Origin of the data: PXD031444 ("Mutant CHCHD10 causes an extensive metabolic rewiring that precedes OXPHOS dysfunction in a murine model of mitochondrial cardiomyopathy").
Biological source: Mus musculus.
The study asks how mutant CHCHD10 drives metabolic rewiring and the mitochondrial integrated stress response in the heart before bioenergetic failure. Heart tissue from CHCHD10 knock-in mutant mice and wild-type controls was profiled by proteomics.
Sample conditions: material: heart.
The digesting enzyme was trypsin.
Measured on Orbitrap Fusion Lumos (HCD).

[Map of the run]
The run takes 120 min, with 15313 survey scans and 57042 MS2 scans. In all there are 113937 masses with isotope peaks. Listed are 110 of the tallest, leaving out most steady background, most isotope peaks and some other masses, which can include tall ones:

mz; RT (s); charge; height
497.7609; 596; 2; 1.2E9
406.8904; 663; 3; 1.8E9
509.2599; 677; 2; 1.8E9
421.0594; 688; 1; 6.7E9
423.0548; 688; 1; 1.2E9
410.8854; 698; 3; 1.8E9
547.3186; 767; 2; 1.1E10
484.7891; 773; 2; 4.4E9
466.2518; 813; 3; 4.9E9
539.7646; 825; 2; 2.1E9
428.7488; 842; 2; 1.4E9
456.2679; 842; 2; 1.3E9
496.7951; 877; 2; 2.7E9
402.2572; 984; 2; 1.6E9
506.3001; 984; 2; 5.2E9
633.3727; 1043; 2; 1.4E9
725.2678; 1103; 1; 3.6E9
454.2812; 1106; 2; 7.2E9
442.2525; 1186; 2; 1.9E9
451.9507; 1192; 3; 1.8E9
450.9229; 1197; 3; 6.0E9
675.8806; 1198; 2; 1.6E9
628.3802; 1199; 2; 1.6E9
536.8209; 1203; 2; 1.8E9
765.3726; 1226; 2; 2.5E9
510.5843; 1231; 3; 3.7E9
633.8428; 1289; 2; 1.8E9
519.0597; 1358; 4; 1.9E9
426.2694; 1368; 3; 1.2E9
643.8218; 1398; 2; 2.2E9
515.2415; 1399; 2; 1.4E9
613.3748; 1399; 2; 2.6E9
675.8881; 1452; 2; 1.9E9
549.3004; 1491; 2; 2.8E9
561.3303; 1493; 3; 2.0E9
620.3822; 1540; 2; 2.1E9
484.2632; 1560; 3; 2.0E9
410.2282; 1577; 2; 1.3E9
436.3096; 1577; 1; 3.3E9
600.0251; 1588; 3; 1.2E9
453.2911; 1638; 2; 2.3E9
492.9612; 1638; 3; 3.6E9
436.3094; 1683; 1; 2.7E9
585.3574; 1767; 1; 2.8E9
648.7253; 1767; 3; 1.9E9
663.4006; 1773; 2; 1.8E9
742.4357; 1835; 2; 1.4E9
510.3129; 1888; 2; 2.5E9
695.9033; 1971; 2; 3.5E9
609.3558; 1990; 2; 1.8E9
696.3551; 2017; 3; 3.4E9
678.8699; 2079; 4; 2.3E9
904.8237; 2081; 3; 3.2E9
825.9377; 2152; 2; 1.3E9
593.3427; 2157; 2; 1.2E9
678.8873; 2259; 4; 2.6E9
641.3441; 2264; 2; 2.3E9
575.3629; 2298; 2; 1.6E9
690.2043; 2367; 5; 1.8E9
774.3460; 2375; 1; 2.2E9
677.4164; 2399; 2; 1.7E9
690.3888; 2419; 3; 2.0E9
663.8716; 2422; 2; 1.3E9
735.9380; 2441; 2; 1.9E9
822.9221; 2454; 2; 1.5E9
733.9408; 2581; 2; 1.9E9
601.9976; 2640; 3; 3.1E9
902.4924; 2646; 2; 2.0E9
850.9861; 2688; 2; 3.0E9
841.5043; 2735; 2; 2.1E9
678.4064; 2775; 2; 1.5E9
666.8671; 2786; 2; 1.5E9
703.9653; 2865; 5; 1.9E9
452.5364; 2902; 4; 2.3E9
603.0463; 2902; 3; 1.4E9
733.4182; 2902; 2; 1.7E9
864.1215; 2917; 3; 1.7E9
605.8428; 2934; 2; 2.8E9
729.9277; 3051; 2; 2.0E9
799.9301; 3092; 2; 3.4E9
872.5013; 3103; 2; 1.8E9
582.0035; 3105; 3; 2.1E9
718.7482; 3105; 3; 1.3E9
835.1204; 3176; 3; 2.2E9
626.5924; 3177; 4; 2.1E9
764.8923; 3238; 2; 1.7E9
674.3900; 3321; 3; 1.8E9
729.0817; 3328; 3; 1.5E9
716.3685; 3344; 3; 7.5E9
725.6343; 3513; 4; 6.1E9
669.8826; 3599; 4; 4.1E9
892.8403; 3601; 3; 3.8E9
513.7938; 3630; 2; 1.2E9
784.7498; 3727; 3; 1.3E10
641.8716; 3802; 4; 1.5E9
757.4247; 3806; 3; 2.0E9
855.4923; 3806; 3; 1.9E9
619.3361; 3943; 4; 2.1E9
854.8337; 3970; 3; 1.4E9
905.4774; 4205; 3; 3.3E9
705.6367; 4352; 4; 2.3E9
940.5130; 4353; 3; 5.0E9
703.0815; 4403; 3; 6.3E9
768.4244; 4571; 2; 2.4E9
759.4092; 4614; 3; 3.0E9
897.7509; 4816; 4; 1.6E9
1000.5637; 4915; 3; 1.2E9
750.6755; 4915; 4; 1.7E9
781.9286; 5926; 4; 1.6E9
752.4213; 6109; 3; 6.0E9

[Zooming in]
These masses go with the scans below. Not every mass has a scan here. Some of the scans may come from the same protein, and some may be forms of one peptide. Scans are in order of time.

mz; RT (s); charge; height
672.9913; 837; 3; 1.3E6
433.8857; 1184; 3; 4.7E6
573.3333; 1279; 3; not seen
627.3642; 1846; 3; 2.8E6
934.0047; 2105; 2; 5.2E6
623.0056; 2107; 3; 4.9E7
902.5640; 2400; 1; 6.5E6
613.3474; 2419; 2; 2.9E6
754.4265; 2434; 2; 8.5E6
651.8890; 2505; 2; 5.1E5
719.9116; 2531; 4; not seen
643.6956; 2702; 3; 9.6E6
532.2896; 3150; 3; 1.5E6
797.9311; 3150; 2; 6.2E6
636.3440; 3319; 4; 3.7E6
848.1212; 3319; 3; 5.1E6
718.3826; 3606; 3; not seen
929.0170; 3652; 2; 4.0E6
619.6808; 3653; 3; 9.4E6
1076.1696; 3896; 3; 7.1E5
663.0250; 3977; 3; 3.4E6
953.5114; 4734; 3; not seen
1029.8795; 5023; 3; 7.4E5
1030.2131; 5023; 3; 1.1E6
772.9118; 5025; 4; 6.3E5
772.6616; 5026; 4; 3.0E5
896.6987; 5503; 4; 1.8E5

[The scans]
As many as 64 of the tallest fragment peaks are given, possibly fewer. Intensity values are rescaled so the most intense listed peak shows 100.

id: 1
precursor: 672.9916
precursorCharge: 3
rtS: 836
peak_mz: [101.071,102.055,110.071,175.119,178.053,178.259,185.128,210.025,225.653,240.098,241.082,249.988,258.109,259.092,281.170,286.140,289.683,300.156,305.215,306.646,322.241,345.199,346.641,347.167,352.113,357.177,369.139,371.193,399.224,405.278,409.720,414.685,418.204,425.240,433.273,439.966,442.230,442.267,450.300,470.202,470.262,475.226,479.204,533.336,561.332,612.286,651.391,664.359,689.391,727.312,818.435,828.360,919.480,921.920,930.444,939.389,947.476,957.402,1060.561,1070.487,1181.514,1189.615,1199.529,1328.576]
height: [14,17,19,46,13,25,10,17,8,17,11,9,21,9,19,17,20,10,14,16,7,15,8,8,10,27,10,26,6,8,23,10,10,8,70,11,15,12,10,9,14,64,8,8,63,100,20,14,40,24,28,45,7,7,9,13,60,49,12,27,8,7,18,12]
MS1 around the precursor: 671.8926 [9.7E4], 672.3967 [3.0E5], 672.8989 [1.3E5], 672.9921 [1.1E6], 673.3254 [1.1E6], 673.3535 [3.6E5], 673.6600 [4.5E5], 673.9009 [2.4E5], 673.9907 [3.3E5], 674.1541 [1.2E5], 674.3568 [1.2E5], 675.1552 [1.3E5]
Putative peptide: (+304.21)-QQQEELETDHGAGDR
How sure: near certain
Assigned peaks:
- y6, 612.29
- b1, 433.27
- y5, 475.23
- b2, 561.33
- b5, 947.48
- y9, 957.40
- y1, 175.12
- y8, 828.36
- b3, 689.39
- b4, 818.44
- y10, 1070.49
- y7, 727.31
- int. QE, 258.11
- immonium H, 110.07
- y11, 1199.53
- int. QE-H2O, 240.10
- immonium E, 102.06
- y6++, 306.65
- tag ion, 305.22
- immonium Q, 101.07
- y9-H2O, 939.39
- y12, 1328.58
- b6, 1060.56
- int. EE-H2O, 241.08
- y8++, 414.69
- y4, 418.20
- b5-NH3, 930.44
- int. EE, 259.09
- y9-H2O++, 470.20
- a1, 405.28
- y9++, 479.20
- a2, 533.34
- y3, 347.17
- y11-H2O, 1181.51
- b14++, 921.92
- a5, 919.48

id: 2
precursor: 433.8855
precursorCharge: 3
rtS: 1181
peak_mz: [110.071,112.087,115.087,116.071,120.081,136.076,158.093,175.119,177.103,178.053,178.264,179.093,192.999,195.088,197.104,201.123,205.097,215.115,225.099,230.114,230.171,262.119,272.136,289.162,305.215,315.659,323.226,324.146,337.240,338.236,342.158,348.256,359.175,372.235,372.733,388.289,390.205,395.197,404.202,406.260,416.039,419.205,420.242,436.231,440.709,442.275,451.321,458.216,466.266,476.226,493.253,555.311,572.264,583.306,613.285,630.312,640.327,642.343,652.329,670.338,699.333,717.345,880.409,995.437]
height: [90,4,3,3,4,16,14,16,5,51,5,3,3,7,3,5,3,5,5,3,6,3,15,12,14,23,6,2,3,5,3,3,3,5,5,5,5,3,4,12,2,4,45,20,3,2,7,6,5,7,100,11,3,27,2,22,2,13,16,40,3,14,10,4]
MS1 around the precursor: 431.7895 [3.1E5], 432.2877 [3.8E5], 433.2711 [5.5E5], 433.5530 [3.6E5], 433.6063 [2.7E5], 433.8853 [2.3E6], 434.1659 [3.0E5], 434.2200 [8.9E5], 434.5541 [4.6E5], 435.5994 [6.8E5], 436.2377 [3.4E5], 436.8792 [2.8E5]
Putative peptide: (+304.21)-DYSHGFGGR
How sure: near certain
Assigned peaks:
- y5, 493.25
- immonium H, 110.07
- b1, 420.24
- b3, 670.34
- b2, 583.31
- y6++, 315.66
- y6, 630.31
- y4, 436.23
- b3-H2O, 652.33
- immonium Y, 136.08
- y1, 175.12
- y3-NH3, 272.14
- tag ion, 305.22
- y7, 717.35
- y1-NH3, 158.09
- a3, 642.34
- y3, 289.16
- a2, 555.31
- y8, 880.41
- y5-NH3, 476.23
- int. HG, 195.09
- int. GF-CO, 177.10
- int. SH, 225.10
- y2-NH3, 215.12
- immonium R-NH3, 112.09
- y4-NH3, 419.21
- immonium F, 120.08
- b4++, 404.20
- int. GF, 205.10
- int. SH-CO, 197.10
- y7++, 359.18
- y7-H2O, 699.33
- y8++, 440.71
- b4-H2O++, 395.20
- int. HGF, 342.16
- int. GFG, 262.12
- y6-NH3, 613.29

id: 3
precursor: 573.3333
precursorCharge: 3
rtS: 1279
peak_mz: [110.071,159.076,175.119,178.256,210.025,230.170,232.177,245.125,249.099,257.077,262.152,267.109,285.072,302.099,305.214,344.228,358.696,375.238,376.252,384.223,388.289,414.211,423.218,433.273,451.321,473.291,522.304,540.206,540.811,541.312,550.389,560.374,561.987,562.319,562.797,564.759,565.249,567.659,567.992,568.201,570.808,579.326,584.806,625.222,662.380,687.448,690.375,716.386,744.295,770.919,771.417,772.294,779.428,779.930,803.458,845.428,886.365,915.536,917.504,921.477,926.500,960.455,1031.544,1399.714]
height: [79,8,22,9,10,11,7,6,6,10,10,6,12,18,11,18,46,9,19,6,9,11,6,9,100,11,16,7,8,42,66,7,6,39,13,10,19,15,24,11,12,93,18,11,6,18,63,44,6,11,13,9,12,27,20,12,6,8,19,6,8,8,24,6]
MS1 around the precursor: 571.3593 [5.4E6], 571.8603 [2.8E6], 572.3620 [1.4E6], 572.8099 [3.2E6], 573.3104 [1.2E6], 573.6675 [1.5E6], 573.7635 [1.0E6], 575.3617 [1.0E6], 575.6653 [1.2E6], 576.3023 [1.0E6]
Putative peptide: (+304.21)-AGEQINNHVK(+304.21)
How sure: near certain
Assigned peaks:
- y1, 451.32
- immonium H, 110.07
- y2, 550.39
- b4, 690.38
- b3, 562.32
- b7, 1031.54
- parent-NH3+++ 13C, 567.99
- b5, 803.46
- b1, 376.25
- b6, 917.50
- y3, 687.45
- b8++, 584.81
- y3++, 344.23
- parent-NH3+++, 567.66
- tag ion, 305.21
- b2, 433.27
- y5, 915.54
- a4, 662.38

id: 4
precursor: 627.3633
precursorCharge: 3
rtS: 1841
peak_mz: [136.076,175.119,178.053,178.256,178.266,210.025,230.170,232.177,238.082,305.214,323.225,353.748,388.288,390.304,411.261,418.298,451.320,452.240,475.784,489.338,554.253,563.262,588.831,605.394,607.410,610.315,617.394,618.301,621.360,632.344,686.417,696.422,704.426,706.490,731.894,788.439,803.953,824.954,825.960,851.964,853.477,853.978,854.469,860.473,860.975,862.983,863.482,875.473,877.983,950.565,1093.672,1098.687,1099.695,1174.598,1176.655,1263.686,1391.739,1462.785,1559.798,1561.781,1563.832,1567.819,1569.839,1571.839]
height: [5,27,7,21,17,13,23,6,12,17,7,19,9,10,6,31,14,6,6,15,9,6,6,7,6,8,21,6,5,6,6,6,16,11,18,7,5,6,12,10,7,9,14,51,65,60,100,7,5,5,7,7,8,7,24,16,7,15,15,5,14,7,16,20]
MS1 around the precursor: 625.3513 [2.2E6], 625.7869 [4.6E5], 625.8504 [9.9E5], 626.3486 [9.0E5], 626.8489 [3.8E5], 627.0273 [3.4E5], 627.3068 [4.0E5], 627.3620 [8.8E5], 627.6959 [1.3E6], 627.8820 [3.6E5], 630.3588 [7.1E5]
Putative peptide: (+304.21)-LAQSPEEDK(+304.21)VR
How sure: near certain
Assigned peaks:
- b1, 418.30
- y1, 175.12
- y7, 1176.66
- b3, 617.39
- y3++, 353.75
- y10++, 731.89
- tag ion, 305.21
- y8, 1263.69
- b4, 704.43
- y10, 1462.79
- b2, 489.34
- y3, 706.49
- a1, 390.30
- b10++ 13C, 853.98
- y9, 1391.74
- b8, 1174.60
- b10++, 853.48
- y5++, 475.78
- y7++, 588.83
- y4++, 411.26
- y8++, 632.34
- b4-H2O, 686.42
- y5, 950.57
- b9++, 803.95
- parent-H2O+++, 621.36

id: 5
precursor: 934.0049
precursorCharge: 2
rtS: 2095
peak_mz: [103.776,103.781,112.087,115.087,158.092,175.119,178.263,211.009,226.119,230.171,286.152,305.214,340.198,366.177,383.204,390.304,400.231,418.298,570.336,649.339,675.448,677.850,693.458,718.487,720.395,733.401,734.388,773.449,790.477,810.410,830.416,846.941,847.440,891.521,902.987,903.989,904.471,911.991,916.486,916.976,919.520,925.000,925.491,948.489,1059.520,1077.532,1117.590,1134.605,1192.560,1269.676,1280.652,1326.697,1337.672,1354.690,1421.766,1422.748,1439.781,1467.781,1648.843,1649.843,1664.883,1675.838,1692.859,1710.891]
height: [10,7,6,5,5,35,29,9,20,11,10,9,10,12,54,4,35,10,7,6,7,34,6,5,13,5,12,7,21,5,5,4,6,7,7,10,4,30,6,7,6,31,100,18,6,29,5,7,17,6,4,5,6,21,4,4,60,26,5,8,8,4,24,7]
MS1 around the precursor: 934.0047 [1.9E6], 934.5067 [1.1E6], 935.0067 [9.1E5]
Putative peptide: (+304.21)-LTRDETNYGIPQR
How sure: near certain
Assigned peaks:
- parent-NH3++, 925.49
- a10, 1439.78
- y3-NH3, 383.20
- y3, 400.23
- y1, 175.12
- b9++, 677.85
- parent-H2O++, 925.00
- y9, 1077.53
- b10, 1467.78
- b9, 1354.69
- b4, 790.48
- int. PQ, 226.12
- y8, 948.49
- y10, 1192.56
- b10++, 734.39
- y2-NH3, 286.15
- b1, 418.30
- tag ion, 305.21
- b7, 1134.61
- a5, 891.52
- y5, 570.34
- b4-NH3, 773.45
- b3, 675.45
- b5, 919.52
- immonium R-NH3, 112.09
- b8++, 649.34
- b9-NH3, 1337.67
- y7, 847.44
- y9-H2O, 1059.52
- a9, 1326.70
- y7-NH3, 830.42
- y1-NH3, 158.09
- y6, 733.40
- b7-NH3, 1117.59
- b8-NH3, 1280.65
- a1, 390.30
- b12++, 846.94

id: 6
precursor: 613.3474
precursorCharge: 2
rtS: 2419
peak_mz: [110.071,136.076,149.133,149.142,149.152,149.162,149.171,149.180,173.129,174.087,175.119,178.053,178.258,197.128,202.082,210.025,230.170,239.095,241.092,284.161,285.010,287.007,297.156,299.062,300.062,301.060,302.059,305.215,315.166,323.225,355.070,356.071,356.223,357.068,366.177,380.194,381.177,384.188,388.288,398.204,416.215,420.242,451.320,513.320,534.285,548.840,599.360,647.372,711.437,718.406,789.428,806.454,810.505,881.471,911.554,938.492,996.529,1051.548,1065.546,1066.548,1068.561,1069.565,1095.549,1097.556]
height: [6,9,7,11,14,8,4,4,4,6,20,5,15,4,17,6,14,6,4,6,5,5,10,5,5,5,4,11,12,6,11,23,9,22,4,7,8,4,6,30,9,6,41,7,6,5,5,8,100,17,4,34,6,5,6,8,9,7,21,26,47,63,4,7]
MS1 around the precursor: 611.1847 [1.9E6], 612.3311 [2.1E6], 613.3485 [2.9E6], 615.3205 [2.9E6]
Putative peptide: (+304.21)-DNIAYGLR
How sure: very likely
Assigned peaks:
- y7, 806.45
- y1, 175.12
- b4, 718.41
- tag ion, 305.22
- immonium Y, 136.08
- b6, 938.49
- b3, 647.37
- b1, 420.24
- b2, 534.29
- b5, 881.47
- y7-NH3, 789.43

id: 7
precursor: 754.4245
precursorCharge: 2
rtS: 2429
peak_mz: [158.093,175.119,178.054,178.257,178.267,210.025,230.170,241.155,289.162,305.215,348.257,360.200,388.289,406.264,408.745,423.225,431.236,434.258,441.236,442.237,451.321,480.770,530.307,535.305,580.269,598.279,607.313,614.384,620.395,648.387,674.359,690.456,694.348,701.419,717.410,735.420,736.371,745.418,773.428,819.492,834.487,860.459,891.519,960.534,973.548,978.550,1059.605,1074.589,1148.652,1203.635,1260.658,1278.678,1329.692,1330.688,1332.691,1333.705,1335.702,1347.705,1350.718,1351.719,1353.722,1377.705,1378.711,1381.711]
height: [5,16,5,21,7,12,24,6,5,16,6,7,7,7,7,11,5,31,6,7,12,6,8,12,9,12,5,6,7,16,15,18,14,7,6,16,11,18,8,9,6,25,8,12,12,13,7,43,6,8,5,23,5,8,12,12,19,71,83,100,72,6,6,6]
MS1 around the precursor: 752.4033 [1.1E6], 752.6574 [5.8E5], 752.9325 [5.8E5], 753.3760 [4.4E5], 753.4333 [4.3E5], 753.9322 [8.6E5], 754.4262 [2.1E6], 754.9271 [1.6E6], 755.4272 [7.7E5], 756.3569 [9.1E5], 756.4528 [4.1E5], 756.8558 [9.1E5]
Putative peptide: (+304.21)-ETLSVGSVAAGGR
How sure: near certain
Assigned peaks:
- y12, 1074.59
- b1, 434.26
- y10, 860.46
- parent-H2O++, 745.42
- y1, 175.12
- b4, 735.42
- b3, 648.39
- tag ion, 305.22
- y8, 674.36
- b7, 978.55
- b7-H2O, 960.53
- b2, 535.31
- y11, 973.55
- y9, 773.43
- b6, 891.52
- y6, 530.31
- a1, 406.26
- b8-H2O, 1059.61
- a3, 620.40
- y4, 360.20
- b5, 834.49
- b9, 1148.65
- b4-H2O, 717.41
- y1-NH3, 158.09
- y3, 289.16
- y5, 431.24

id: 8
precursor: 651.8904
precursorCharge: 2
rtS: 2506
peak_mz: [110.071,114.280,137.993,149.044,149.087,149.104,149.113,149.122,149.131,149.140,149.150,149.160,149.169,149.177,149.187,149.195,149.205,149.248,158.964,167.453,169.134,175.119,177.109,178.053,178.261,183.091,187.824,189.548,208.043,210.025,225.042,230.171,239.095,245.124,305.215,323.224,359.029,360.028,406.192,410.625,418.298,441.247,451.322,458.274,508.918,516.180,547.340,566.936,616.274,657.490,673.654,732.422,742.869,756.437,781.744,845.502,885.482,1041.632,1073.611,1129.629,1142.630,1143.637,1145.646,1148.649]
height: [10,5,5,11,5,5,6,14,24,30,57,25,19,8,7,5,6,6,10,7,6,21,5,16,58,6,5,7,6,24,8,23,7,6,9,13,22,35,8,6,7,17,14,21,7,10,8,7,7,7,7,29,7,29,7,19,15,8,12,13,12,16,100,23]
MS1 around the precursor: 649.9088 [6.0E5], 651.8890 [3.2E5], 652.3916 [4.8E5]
Putative peptide: (+304.21)-LEGQIPVSR
How sure: near certain
Assigned peaks:
- b4, 732.42
- y7, 756.44
- y1, 175.12
- y4, 458.27
- b5, 845.50
- y4-NH3, 441.25
- y8, 885.48
- tag ion, 305.22
- b2, 547.34
- b7, 1041.63
- b1, 418.30
- y2-NH3, 245.12

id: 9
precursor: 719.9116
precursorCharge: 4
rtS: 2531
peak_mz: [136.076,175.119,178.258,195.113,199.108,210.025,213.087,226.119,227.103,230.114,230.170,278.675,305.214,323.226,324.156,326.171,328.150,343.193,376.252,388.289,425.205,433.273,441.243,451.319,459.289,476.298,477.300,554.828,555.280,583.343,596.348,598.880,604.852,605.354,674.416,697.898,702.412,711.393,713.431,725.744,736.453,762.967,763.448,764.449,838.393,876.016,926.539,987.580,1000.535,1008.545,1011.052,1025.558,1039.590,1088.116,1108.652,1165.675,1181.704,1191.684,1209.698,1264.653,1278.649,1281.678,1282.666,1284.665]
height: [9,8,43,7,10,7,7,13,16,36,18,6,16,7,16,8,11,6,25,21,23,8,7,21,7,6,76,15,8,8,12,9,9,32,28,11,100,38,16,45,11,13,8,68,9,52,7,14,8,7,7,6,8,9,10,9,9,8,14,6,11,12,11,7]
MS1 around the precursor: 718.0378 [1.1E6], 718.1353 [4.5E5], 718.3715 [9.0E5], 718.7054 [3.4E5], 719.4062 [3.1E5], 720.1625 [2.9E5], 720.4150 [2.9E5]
Putative peptide: (+304.21)-ATPQPPETPEVTQK(+304.21)PSEK(+304.21)
How sure: near certain
Assigned peaks:
- b4, 702.41
- b2, 477.30
- y4, 764.45
- y10++, 876.02
- y14+++, 725.74
- int. TQ, 230.11
- a4, 674.42
- b1, 376.25
- int. PPET, 425.21
- y1, 451.32
- int. PPE, 324.16
- tag ion, 305.21
- y7++, 713.43
- int. PE, 227.10
- int. PEVTQK(+304.21), 987.58
- int. PQ, 226.12
- y8++, 762.97
- int. PET, 328.15
- int. TP, 199.11
- y14++, 1088.12
- y5++, 598.88
- int. PEV, 326.17
- y13++, 1039.59
- int. PEVTQ, 555.28
- int. PP, 195.11
- y11++, 926.54
- b2-H2O, 459.29
- b7, 1025.56

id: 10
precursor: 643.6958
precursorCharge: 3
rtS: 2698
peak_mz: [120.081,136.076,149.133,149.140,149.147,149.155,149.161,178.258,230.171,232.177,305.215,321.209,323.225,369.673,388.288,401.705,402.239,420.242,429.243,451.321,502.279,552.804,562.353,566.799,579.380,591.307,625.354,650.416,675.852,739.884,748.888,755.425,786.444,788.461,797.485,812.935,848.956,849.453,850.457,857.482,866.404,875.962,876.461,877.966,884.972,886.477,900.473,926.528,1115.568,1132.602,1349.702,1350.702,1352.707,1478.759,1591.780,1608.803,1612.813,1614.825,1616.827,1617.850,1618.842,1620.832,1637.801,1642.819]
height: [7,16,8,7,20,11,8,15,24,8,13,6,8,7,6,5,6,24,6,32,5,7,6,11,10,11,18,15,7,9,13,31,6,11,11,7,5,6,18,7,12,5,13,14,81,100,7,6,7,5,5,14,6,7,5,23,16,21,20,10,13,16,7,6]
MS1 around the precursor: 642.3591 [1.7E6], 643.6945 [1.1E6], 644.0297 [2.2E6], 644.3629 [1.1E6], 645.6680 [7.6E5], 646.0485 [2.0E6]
Putative peptide: (+304.21)-DLNRAEEFAQK(+304.21)
How sure: near certain
Assigned peaks:
- y1, 451.32
- y10++, 755.43
- b1, 420.24
- y3, 650.42
- b9, 1350.70
- tag ion, 305.22
- b7++, 566.80
- y4, 797.49
- y2, 579.38
- b10++, 739.88
- b5-NH3, 857.48
- b10, 1478.76
- b9++, 675.85
- b7-NH3, 1115.57
- immonium F, 120.08
- b4++, 402.24
- y5, 926.53
- y2-NH3, 562.35
- b5-NH3++, 429.24
- b4-NH3, 786.44
- b7, 1132.60
- b6++, 502.28

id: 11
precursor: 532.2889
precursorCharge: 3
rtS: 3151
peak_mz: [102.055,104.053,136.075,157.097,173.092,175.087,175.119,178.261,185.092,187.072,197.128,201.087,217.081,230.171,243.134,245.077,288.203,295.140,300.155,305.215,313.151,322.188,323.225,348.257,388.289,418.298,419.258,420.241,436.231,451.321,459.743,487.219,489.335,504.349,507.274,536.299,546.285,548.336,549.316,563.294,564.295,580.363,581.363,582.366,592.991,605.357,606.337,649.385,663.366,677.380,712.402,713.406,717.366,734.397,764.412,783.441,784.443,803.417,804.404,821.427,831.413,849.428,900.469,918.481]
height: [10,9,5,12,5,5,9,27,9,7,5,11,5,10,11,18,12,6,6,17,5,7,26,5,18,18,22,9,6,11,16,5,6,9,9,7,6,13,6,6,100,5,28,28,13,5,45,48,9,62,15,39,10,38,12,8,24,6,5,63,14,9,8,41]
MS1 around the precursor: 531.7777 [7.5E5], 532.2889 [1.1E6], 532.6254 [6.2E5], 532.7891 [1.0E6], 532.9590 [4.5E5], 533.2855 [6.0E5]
Putative peptide: (+304.21)-DSGLPSQGLNFR
How sure: near certain
Assigned peaks:
- b3, 564.30
- y7, 821.43
- b4, 677.38
- a4, 649.39
- y5, 606.34
- y8, 918.48
- y6, 734.40
- tag ion, 305.22
- y8++, 459.74
- int. PS-CO, 157.10
- y6-NH3, 717.37
- y1, 175.12
- b1, 420.24
- b2, 507.27
- int. PS, 185.09
- y8-H2O, 900.47
- y2, 322.19
- a3, 536.30
- y3, 436.23
- y4, 549.32
- int. PSQ-H2O, 295.14
- y7-H2O, 803.42
- b3-H2O, 546.29
- y7-NH3, 804.40
- int. PSQ, 313.15

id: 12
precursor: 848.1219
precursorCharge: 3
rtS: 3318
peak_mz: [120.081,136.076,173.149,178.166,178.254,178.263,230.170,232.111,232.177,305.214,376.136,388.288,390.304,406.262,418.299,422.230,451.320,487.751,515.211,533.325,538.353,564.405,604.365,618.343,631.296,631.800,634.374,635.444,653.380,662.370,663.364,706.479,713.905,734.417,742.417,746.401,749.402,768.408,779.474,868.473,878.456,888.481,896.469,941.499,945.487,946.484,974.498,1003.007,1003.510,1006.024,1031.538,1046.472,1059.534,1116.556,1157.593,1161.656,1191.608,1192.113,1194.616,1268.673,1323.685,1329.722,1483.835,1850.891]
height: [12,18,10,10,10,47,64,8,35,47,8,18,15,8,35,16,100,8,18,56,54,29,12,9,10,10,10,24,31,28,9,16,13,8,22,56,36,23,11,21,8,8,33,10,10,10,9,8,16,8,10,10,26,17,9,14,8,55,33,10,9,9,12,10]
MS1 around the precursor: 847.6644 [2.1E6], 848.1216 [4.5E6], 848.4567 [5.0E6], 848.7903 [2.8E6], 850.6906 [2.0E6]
Putative peptide: (+304.21)-LDESFYGPEK(+304.21)DDSK(+304.21)
How sure: near certain
Assigned peaks:
- y1, 451.32
- b2, 533.33
- y2, 538.35
- tag ion, 305.21
- b4, 749.40
- b1, 418.30
- b5, 896.47
- y3, 653.38
- b3, 662.37
- b6, 1059.53
- y4, 768.41
- y8++, 742.42
- a5, 868.47
- immonium Y, 136.08
- b7, 1116.56
- b12++ 13C, 1003.51
- a1, 390.30
- y7++, 713.91
- y8, 1483.84
- immonium F, 120.08
- a6, 1031.54
- b11++, 945.49
- a3, 634.37
- int. K(+304.21)DD, 663.36
- b12++, 1003.01
- b5-H2O, 878.46
- y10-H2O++, 888.48

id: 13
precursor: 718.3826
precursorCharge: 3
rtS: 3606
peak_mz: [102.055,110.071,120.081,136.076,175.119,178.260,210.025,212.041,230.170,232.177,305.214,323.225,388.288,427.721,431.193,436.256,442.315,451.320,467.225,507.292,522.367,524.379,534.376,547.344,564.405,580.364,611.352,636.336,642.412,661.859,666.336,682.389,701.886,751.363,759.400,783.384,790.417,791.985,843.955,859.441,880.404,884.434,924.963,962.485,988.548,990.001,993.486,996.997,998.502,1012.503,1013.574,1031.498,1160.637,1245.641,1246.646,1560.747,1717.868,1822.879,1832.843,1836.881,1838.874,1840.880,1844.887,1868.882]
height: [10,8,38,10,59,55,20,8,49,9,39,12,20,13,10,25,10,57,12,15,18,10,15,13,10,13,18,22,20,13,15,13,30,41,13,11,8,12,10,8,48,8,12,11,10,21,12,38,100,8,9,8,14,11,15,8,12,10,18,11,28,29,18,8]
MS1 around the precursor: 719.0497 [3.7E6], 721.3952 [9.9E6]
Putative peptide: (+304.21)-MAEDELFNK(+304.21)YER
How sure: near certain
Assigned peaks:
- y1, 175.12
- b5, 880.40
- b4, 751.36
- tag ion, 305.21
- immonium F, 120.08
- y8++, 701.89
- b1, 436.26
- b3, 636.34
- b11++, 990.00
- b2, 507.29
- y6, 1160.64
- y9++, 759.40
- b6, 993.49
- y11, 1717.87
- y3, 467.23
- b9++, 843.96
- immonium E, 102.06
- immonium Y, 136.08
- y5, 1013.57
- y11++, 859.44

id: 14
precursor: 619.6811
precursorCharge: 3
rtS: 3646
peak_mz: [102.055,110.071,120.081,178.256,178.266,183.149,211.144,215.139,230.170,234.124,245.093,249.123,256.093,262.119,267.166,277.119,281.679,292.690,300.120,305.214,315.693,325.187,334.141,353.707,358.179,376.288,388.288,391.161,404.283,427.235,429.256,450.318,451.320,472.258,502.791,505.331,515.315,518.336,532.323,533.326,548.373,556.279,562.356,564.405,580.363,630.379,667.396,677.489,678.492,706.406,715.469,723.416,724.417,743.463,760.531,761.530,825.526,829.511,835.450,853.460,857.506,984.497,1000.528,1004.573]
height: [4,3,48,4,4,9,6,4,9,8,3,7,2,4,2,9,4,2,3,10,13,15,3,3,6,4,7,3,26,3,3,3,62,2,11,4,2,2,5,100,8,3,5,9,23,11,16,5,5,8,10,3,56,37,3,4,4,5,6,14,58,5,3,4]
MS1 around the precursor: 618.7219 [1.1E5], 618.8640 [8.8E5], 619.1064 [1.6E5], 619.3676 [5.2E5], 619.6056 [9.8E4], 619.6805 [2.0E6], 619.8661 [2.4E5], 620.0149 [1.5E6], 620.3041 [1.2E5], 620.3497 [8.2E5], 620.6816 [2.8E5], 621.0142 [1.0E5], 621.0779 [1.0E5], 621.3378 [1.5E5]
Putative peptide: (+304.21)-VEPLNFEGSEK(+304.21)
How sure: near certain
Assigned peaks:
- b2, 533.33
- y1, 451.32
- b5, 857.51
- y4, 724.42
- immonium F, 120.08
- b4, 743.46
- b1, 404.28
- y2, 580.36
- y3, 667.40
- int. PLN, 325.19
- y5, 853.46
- b3, 630.38
- a4, 715.47
- tag ion, 305.21
- int. FE, 277.12
- int. PL-CO, 183.15
- y4-H2O, 706.41
- int. NF-CO, 234.12
- int. FE-CO, 249.12
- y5-H2O, 835.45
- int. PL, 211.14
- a5, 829.51
- y2-H2O, 562.36
- a1, 376.29
- immonium E, 102.06
- int. NF, 262.12
- a2, 505.33
- b6, 1004.57
- y2-H2O++, 281.68
- y6, 1000.53
- y5++, 427.24
- y4-H2O++, 353.71
- int. NFE, 391.16
- int. FEG, 334.14
- b2-H2O, 515.32
- int. PLNF, 472.26

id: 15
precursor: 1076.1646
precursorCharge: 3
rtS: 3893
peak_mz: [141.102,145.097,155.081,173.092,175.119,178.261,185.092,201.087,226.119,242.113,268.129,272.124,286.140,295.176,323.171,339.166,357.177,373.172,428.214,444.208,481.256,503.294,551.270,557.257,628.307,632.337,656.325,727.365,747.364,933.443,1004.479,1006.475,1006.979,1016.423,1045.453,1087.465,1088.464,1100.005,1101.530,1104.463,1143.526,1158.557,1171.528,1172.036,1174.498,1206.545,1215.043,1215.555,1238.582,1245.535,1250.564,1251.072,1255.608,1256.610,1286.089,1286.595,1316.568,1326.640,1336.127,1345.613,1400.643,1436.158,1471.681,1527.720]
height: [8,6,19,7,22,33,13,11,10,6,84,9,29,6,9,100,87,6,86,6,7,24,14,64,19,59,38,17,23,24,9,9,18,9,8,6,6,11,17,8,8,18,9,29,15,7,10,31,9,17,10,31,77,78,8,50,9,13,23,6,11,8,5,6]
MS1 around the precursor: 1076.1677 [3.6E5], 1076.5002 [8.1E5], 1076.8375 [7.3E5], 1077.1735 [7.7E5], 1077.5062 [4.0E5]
Putative peptide: (+42.01)-AATAAEVAASGSGEAREEAEAPGPAWDESQLR
How sure: near certain
Assigned peaks:
- b4-H2O, 339.17
- b4, 357.18
- b5, 428.21
- b3-H2O, 268.13
- y11 13C, 1256.61
- y11, 1255.61
- b6, 557.26
- y5, 632.34
- b15, 1286.60
- b7, 656.33
- b14, 1215.56
- b3, 286.14
- y4, 503.29
- y7, 933.44
- y6, 747.36
- y1, 175.12
- int. PG, 155.08
- y11++, 628.31
- y10, 1158.56
- y18++ 13C, 1006.98
- b8, 727.37
- y9, 1101.53
- y9++, 551.27
- b2, 185.09
- y12, 1326.64
- int. AE, 201.09
- y24++, 1250.56
- y23++, 1215.04
- int. APG, 226.12
- y11-NH3, 1238.58
- int. AAE, 272.12
- y22++, 1171.53
- int. APGP, 323.17
- y8, 1004.48
- y18++, 1006.48
- y25++, 1286.09
- y23-NH3++, 1206.55
- int. AT, 173.09
- int. TAAE, 373.17
- int. AT-CO, 145.10

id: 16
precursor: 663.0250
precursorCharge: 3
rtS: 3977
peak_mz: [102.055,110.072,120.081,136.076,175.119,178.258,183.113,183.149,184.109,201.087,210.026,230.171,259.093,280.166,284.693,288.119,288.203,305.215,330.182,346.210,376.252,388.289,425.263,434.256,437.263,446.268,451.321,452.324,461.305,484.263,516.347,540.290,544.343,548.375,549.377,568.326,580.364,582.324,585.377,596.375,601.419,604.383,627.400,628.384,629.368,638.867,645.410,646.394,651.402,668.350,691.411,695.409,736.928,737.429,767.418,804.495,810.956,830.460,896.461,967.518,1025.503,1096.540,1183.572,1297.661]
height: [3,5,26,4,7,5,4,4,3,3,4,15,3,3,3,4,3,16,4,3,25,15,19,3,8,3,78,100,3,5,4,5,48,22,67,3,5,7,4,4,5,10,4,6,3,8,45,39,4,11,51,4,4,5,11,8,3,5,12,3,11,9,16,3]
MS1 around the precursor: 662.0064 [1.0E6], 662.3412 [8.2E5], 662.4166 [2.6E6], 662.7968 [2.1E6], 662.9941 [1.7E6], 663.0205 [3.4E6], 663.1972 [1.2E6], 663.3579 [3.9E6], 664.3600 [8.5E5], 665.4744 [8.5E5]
Putative peptide: (+304.21)-APAFLSAEEVQDHLR
How sure: near certain
Assigned peaks:
- b4, 691.41
- b3, 544.34
- immonium F, 120.08
- b1, 376.25
- y3, 425.26
- y10, 1183.57
- tag ion, 305.22
- y7, 896.46
- y6, 767.42
- y5, 668.35
- y8, 1025.50
- y9, 1096.54
- b5, 804.50
- y1, 175.12
- y4, 540.29
- immonium H, 110.07
- a3, 516.35
- int. SAE, 288.12
- y2, 288.20
- immonium E, 102.06

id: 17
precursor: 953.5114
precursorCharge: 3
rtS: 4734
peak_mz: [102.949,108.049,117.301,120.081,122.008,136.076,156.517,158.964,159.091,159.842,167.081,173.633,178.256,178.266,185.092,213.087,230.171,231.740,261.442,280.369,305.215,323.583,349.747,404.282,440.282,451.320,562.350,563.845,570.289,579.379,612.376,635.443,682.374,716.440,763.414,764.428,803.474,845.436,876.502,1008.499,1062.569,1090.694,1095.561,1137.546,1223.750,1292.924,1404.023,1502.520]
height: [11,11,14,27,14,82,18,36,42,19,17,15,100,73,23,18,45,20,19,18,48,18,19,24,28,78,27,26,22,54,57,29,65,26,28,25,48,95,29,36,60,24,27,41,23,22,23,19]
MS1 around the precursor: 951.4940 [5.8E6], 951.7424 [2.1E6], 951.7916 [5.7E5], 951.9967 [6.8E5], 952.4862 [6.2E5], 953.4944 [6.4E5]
Putative peptide: (+304.21)-SIEELADWDGQSPPIISHQK(+304.21)
How sure: very likely
Assigned peaks:
- y1, 451.32
- b7, 1062.57
- y8++, 612.38
- y2, 579.38
- tag ion, 305.22
- y4, 803.47
- immonium W, 159.09
- b5, 876.50
- b4, 763.41
- y2-NH3, 562.35
- y7++, 563.85
- y3, 716.44
- y8, 1223.75

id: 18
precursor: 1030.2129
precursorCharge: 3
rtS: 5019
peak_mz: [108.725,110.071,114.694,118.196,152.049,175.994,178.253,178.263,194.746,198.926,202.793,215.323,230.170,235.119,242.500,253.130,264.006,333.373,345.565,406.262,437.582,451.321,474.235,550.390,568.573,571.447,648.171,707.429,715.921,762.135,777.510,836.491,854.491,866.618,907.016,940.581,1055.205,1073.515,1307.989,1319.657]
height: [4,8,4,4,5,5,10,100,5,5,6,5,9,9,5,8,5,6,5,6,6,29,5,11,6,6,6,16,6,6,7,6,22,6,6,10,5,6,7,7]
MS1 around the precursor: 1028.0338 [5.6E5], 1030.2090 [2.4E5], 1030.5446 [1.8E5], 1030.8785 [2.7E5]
Putative peptide: (+304.21)-TLTSFPESSAEQALDHEYNLVK(+304.21) picked at isotope +1
How sure: very likely
Assigned peaks:
- y1, 451.32
- b5, 854.49
- b4, 707.43
- y2, 550.39
- y5, 940.58
- immonium H, 110.07
- y4, 777.51
- b1, 406.26
- b5-H2O, 836.49

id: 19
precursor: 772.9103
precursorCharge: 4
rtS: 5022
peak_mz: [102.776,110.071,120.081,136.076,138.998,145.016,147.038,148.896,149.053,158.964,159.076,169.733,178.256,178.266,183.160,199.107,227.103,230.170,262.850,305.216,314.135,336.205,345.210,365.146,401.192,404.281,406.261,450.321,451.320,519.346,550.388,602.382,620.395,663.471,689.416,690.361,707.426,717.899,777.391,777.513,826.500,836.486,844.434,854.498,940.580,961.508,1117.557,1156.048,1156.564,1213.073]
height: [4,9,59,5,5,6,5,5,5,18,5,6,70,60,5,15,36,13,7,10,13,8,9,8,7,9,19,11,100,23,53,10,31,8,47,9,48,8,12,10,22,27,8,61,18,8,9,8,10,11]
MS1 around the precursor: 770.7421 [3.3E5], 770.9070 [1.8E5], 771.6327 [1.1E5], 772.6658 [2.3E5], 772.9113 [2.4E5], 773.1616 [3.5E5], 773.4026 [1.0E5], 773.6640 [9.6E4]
Putative peptide: (+304.21)-TLTSFPESSAEQALDHEYNLVK(+304.21) picked at isotope +1
How sure: near certain
Assigned peaks:
- y1, 451.32
- b5, 854.50
- immonium F, 120.08
- y2, 550.39
- b4, 707.43
- b4-H2O, 689.42
- int. PE, 227.10
- b3, 620.40
- b5-H2O, 836.49
- b2, 519.35
- a5, 826.50
- b1, 406.26
- y5, 940.58
- int. PE-CO, 199.11
- int. PES, 314.14
- b19++, 1213.07
- b3-H2O, 602.38
- y4, 777.51
- tag ion, 305.22
- y17++, 1117.56
- immonium H, 110.07
- y9++, 717.90
- b18++, 1156.05
- y3, 663.47
- immonium Y, 136.08
- int. SA, 159.08

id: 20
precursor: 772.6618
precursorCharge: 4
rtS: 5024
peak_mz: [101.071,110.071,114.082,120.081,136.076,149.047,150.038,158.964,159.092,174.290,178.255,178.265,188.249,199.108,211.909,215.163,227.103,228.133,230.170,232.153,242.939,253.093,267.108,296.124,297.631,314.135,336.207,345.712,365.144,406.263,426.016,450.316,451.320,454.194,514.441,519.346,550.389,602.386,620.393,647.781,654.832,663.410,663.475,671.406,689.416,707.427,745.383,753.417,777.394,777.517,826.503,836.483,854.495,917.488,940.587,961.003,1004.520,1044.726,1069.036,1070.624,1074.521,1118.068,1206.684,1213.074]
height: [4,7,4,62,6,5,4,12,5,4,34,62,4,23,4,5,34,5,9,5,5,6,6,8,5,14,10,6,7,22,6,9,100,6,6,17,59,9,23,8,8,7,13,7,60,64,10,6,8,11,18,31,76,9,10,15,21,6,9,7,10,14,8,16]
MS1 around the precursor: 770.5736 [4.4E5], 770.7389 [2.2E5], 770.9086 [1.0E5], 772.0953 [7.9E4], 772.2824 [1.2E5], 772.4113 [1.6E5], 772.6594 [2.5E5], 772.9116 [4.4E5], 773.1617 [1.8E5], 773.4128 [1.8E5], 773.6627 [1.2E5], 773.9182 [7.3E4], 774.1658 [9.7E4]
Putative peptide: (+304.21)-TLTSFPESSAEQALDHEYNLVK(+304.21)
How sure: near certain
Assigned peaks:
- y1, 451.32
- b5, 854.50
- b4, 707.43
- immonium F, 120.08
- b4-H2O, 689.42
- y2, 550.39
- int. PE, 227.10
- b5-H2O, 836.48
- b3, 620.39
- int. PE-CO, 199.11
- b1, 406.26
- y15++, 1004.52
- a5, 826.50
- b2, 519.35
- b19++, 1213.07
- y14++, 961.00
- int. PES, 314.14
- y3, 663.48
- y4, 777.52
- y5, 940.59
- y17+++, 745.38
- b17++, 1074.52
- y13++, 917.49
- b3-H2O, 602.39
- y16++, 1069.04
- y7, 1206.68
- int. PES-H2O, 296.12
- immonium H, 110.07
- int. DH, 253.09
- int. HE, 267.11
- y10++, 753.42
- immonium Y, 136.08
- int. NL, 228.13
- immonium Q, 101.07

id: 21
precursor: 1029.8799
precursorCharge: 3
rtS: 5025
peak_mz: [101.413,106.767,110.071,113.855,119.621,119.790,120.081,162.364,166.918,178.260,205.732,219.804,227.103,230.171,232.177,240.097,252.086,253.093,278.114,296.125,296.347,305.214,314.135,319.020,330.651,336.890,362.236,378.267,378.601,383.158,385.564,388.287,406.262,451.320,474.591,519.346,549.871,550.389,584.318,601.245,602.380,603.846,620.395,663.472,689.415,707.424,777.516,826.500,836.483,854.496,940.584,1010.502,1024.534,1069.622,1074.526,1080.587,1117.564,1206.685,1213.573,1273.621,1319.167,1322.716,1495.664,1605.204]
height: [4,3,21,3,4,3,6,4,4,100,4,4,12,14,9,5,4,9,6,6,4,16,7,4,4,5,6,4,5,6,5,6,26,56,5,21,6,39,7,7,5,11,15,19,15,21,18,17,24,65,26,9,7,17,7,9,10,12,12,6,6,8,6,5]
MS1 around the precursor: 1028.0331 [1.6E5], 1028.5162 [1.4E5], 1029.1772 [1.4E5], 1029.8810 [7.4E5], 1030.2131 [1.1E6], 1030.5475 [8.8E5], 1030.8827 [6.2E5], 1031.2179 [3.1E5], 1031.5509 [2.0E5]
Same neutral mass as scan 20, at another charge and at about the same time. The peaks in common include that scan's b5, b17++, y1, y2, y3, y4, y5 and y7.
Putative peptide: (+304.21)-TLTSFPESSAEQALDHEYNLVK(+304.21)
How sure: near certain
Assigned peaks:
- b5, 854.50
- y1, 451.32
- y2, 550.39
- y5, 940.58
- b1, 406.26
- b5-H2O, 836.48
- b2, 519.35
- immonium H, 110.07
- b4, 707.42
- y3, 663.47
- y4, 777.52
- y6, 1069.62
- a5, 826.50
- tag ion, 305.21
- b4-H2O, 689.42
- b3, 620.40
- int. PE, 227.10
- y7, 1206.69
- y7++, 603.85
- y17++, 1117.56
- int. DH, 253.09
- b7, 1080.59
- b17++, 1074.53
- int. PES, 314.14
- int. PESSAE, 601.25
- int. YN, 278.11
- immonium F, 120.08
- int. PES-H2O, 296.13
- b21++, 1319.17
- b3-H2O, 602.38
- a1, 378.27

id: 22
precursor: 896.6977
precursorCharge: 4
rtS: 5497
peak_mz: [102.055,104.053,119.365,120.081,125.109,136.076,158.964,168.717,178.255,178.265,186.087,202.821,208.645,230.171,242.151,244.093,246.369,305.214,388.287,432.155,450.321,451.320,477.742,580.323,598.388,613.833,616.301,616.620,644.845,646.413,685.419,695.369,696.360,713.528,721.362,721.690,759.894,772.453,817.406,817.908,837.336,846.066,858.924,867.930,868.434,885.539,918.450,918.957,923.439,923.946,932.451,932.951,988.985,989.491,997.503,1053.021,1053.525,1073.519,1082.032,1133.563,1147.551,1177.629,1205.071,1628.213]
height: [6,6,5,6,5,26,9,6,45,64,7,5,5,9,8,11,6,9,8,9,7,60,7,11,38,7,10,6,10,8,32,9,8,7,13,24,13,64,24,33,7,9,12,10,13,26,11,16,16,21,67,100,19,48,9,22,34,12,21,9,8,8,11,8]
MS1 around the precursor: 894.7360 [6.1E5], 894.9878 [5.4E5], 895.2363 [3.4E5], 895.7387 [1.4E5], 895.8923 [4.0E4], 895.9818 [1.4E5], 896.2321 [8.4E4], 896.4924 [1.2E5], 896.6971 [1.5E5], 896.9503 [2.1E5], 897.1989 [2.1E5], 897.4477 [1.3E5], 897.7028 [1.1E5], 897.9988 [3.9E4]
Putative peptide: (+304.21)-LLDRNQDETEDTELQGMNEYLSSFK(+304.21)
How sure: near certain
Assigned peaks:
- b13++ 13C, 932.95
- b13++, 932.45
- y4, 772.45
- y1, 451.32
- y2, 598.39
- b15++ 13C, 1053.53
- b11++ 13C, 817.91
- y3, 685.42
- y5, 885.54
- immonium Y, 136.08
- b11++, 817.41
- b15++, 1053.02
- b13-NH3++, 923.95
- b14++, 988.99
- b13-H2O++, 923.44
- b12++ 13C, 868.43
- b10++, 759.89
- b12-H2O++, 858.92
- int. QD, 244.09
- b7++, 580.32
- b8++, 644.85
- b12++, 867.93
- int. GMNE, 432.16
- b9++, 695.37
- tag ion, 305.21
- int. LQ, 242.15
- y7, 1177.63
- b3, 646.41
- int. QG, 186.09
- immonium E, 102.06
- immonium M, 104.05
- immonium F, 120.08

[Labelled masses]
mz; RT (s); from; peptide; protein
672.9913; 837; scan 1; (+304.21)-QQQEELETDHGAGDR; Bysl
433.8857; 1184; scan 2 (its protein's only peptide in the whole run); (+304.21)-DYSHGFGGR; Hcls1 (rests on one peptide)
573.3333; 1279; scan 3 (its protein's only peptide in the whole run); (+304.21)-AGEQINNHVK(+304.21); Serpina6 (rests on one peptide)
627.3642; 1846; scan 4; (+304.21)-LAQSPEEDK(+304.21)VR; Cmya5
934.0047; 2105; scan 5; (+304.21)-LTRDETNYGIPQR; Rack1
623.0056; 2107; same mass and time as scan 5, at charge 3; (+304.21)-LTRDETNYGIPQR; Rack1
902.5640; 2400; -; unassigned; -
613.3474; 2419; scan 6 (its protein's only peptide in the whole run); (+304.21)-DNIAYGLR; Tap2 (rests on one peptide)
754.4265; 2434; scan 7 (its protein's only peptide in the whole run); (+304.21)-ETLSVGSVAAGGR; Hars2 (rests on one peptide)
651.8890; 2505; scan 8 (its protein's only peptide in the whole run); (+304.21)-LEGQIPVSR; H2-DMa (rests on one peptide)
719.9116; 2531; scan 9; (+304.21)-ATPQPPETPEVTQK(+304.21)PSEK(+304.21); Cmya5
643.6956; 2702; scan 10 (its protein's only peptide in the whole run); (+304.21)-DLNRAEEFAQK(+304.21); Dhdh (rests on one peptide)
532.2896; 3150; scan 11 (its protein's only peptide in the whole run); (+304.21)-DSGLPSQGLNFR; Dlg1 (rests on one peptide)
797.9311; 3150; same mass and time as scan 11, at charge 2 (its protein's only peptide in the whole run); (+304.21)-DSGLPSQGLNFR; Dlg1 (rests on one peptide)
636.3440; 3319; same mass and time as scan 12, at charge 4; (+304.21)-LDESFYGPEK(+304.21)DDSK(+304.21); Cmya5
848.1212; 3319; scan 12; (+304.21)-LDESFYGPEK(+304.21)DDSK(+304.21); Cmya5
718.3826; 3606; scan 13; (+304.21)-MAEDELFNK(+304.21)YER; Nup107
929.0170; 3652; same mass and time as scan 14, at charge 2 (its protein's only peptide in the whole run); (+304.21)-VEPLNFEGSEK(+304.21); Hexb (rests on one peptide)
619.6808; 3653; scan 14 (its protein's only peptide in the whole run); (+304.21)-VEPLNFEGSEK(+304.21); Hexb (rests on one peptide)
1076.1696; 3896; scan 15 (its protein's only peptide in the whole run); (+42.01)-AATAAEVAASGSGEAREEAEAPGPAWDESQLR; Hif1an (rests on one peptide)
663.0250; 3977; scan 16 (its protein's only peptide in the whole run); (+304.21)-APAFLSAEEVQDHLR; Crym (rests on one peptide)
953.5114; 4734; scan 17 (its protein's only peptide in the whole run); (+304.21)-SIEELADWDGQSPPIISHQK(+304.21); Dpyd (rests on one peptide)
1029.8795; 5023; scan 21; (+304.21)-TLTSFPESSAEQALDHEYNLVK(+304.21); Cmya5
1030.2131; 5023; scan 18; (+304.21)-TLTSFPESSAEQALDHEYNLVK(+304.21) picked at isotope +1; Cmya5
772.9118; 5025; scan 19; (+304.21)-TLTSFPESSAEQALDHEYNLVK(+304.21) picked at isotope +1; Cmya5
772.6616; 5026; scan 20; (+304.21)-TLTSFPESSAEQALDHEYNLVK(+304.21); Cmya5
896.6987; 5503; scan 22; (+304.21)-LLDRNQDETEDTELQGMNEYLSSFK(+304.21); Chd4

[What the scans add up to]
- Scans 4, 9, 12, 18, 19, 20 and 21: 4 peptides of Cardiomyopathy-associated protein 5 (Cmya5, Q70KF4). These scans cover residues 286-296, 1938-1955 and 2763-2798 of its 3739 residues.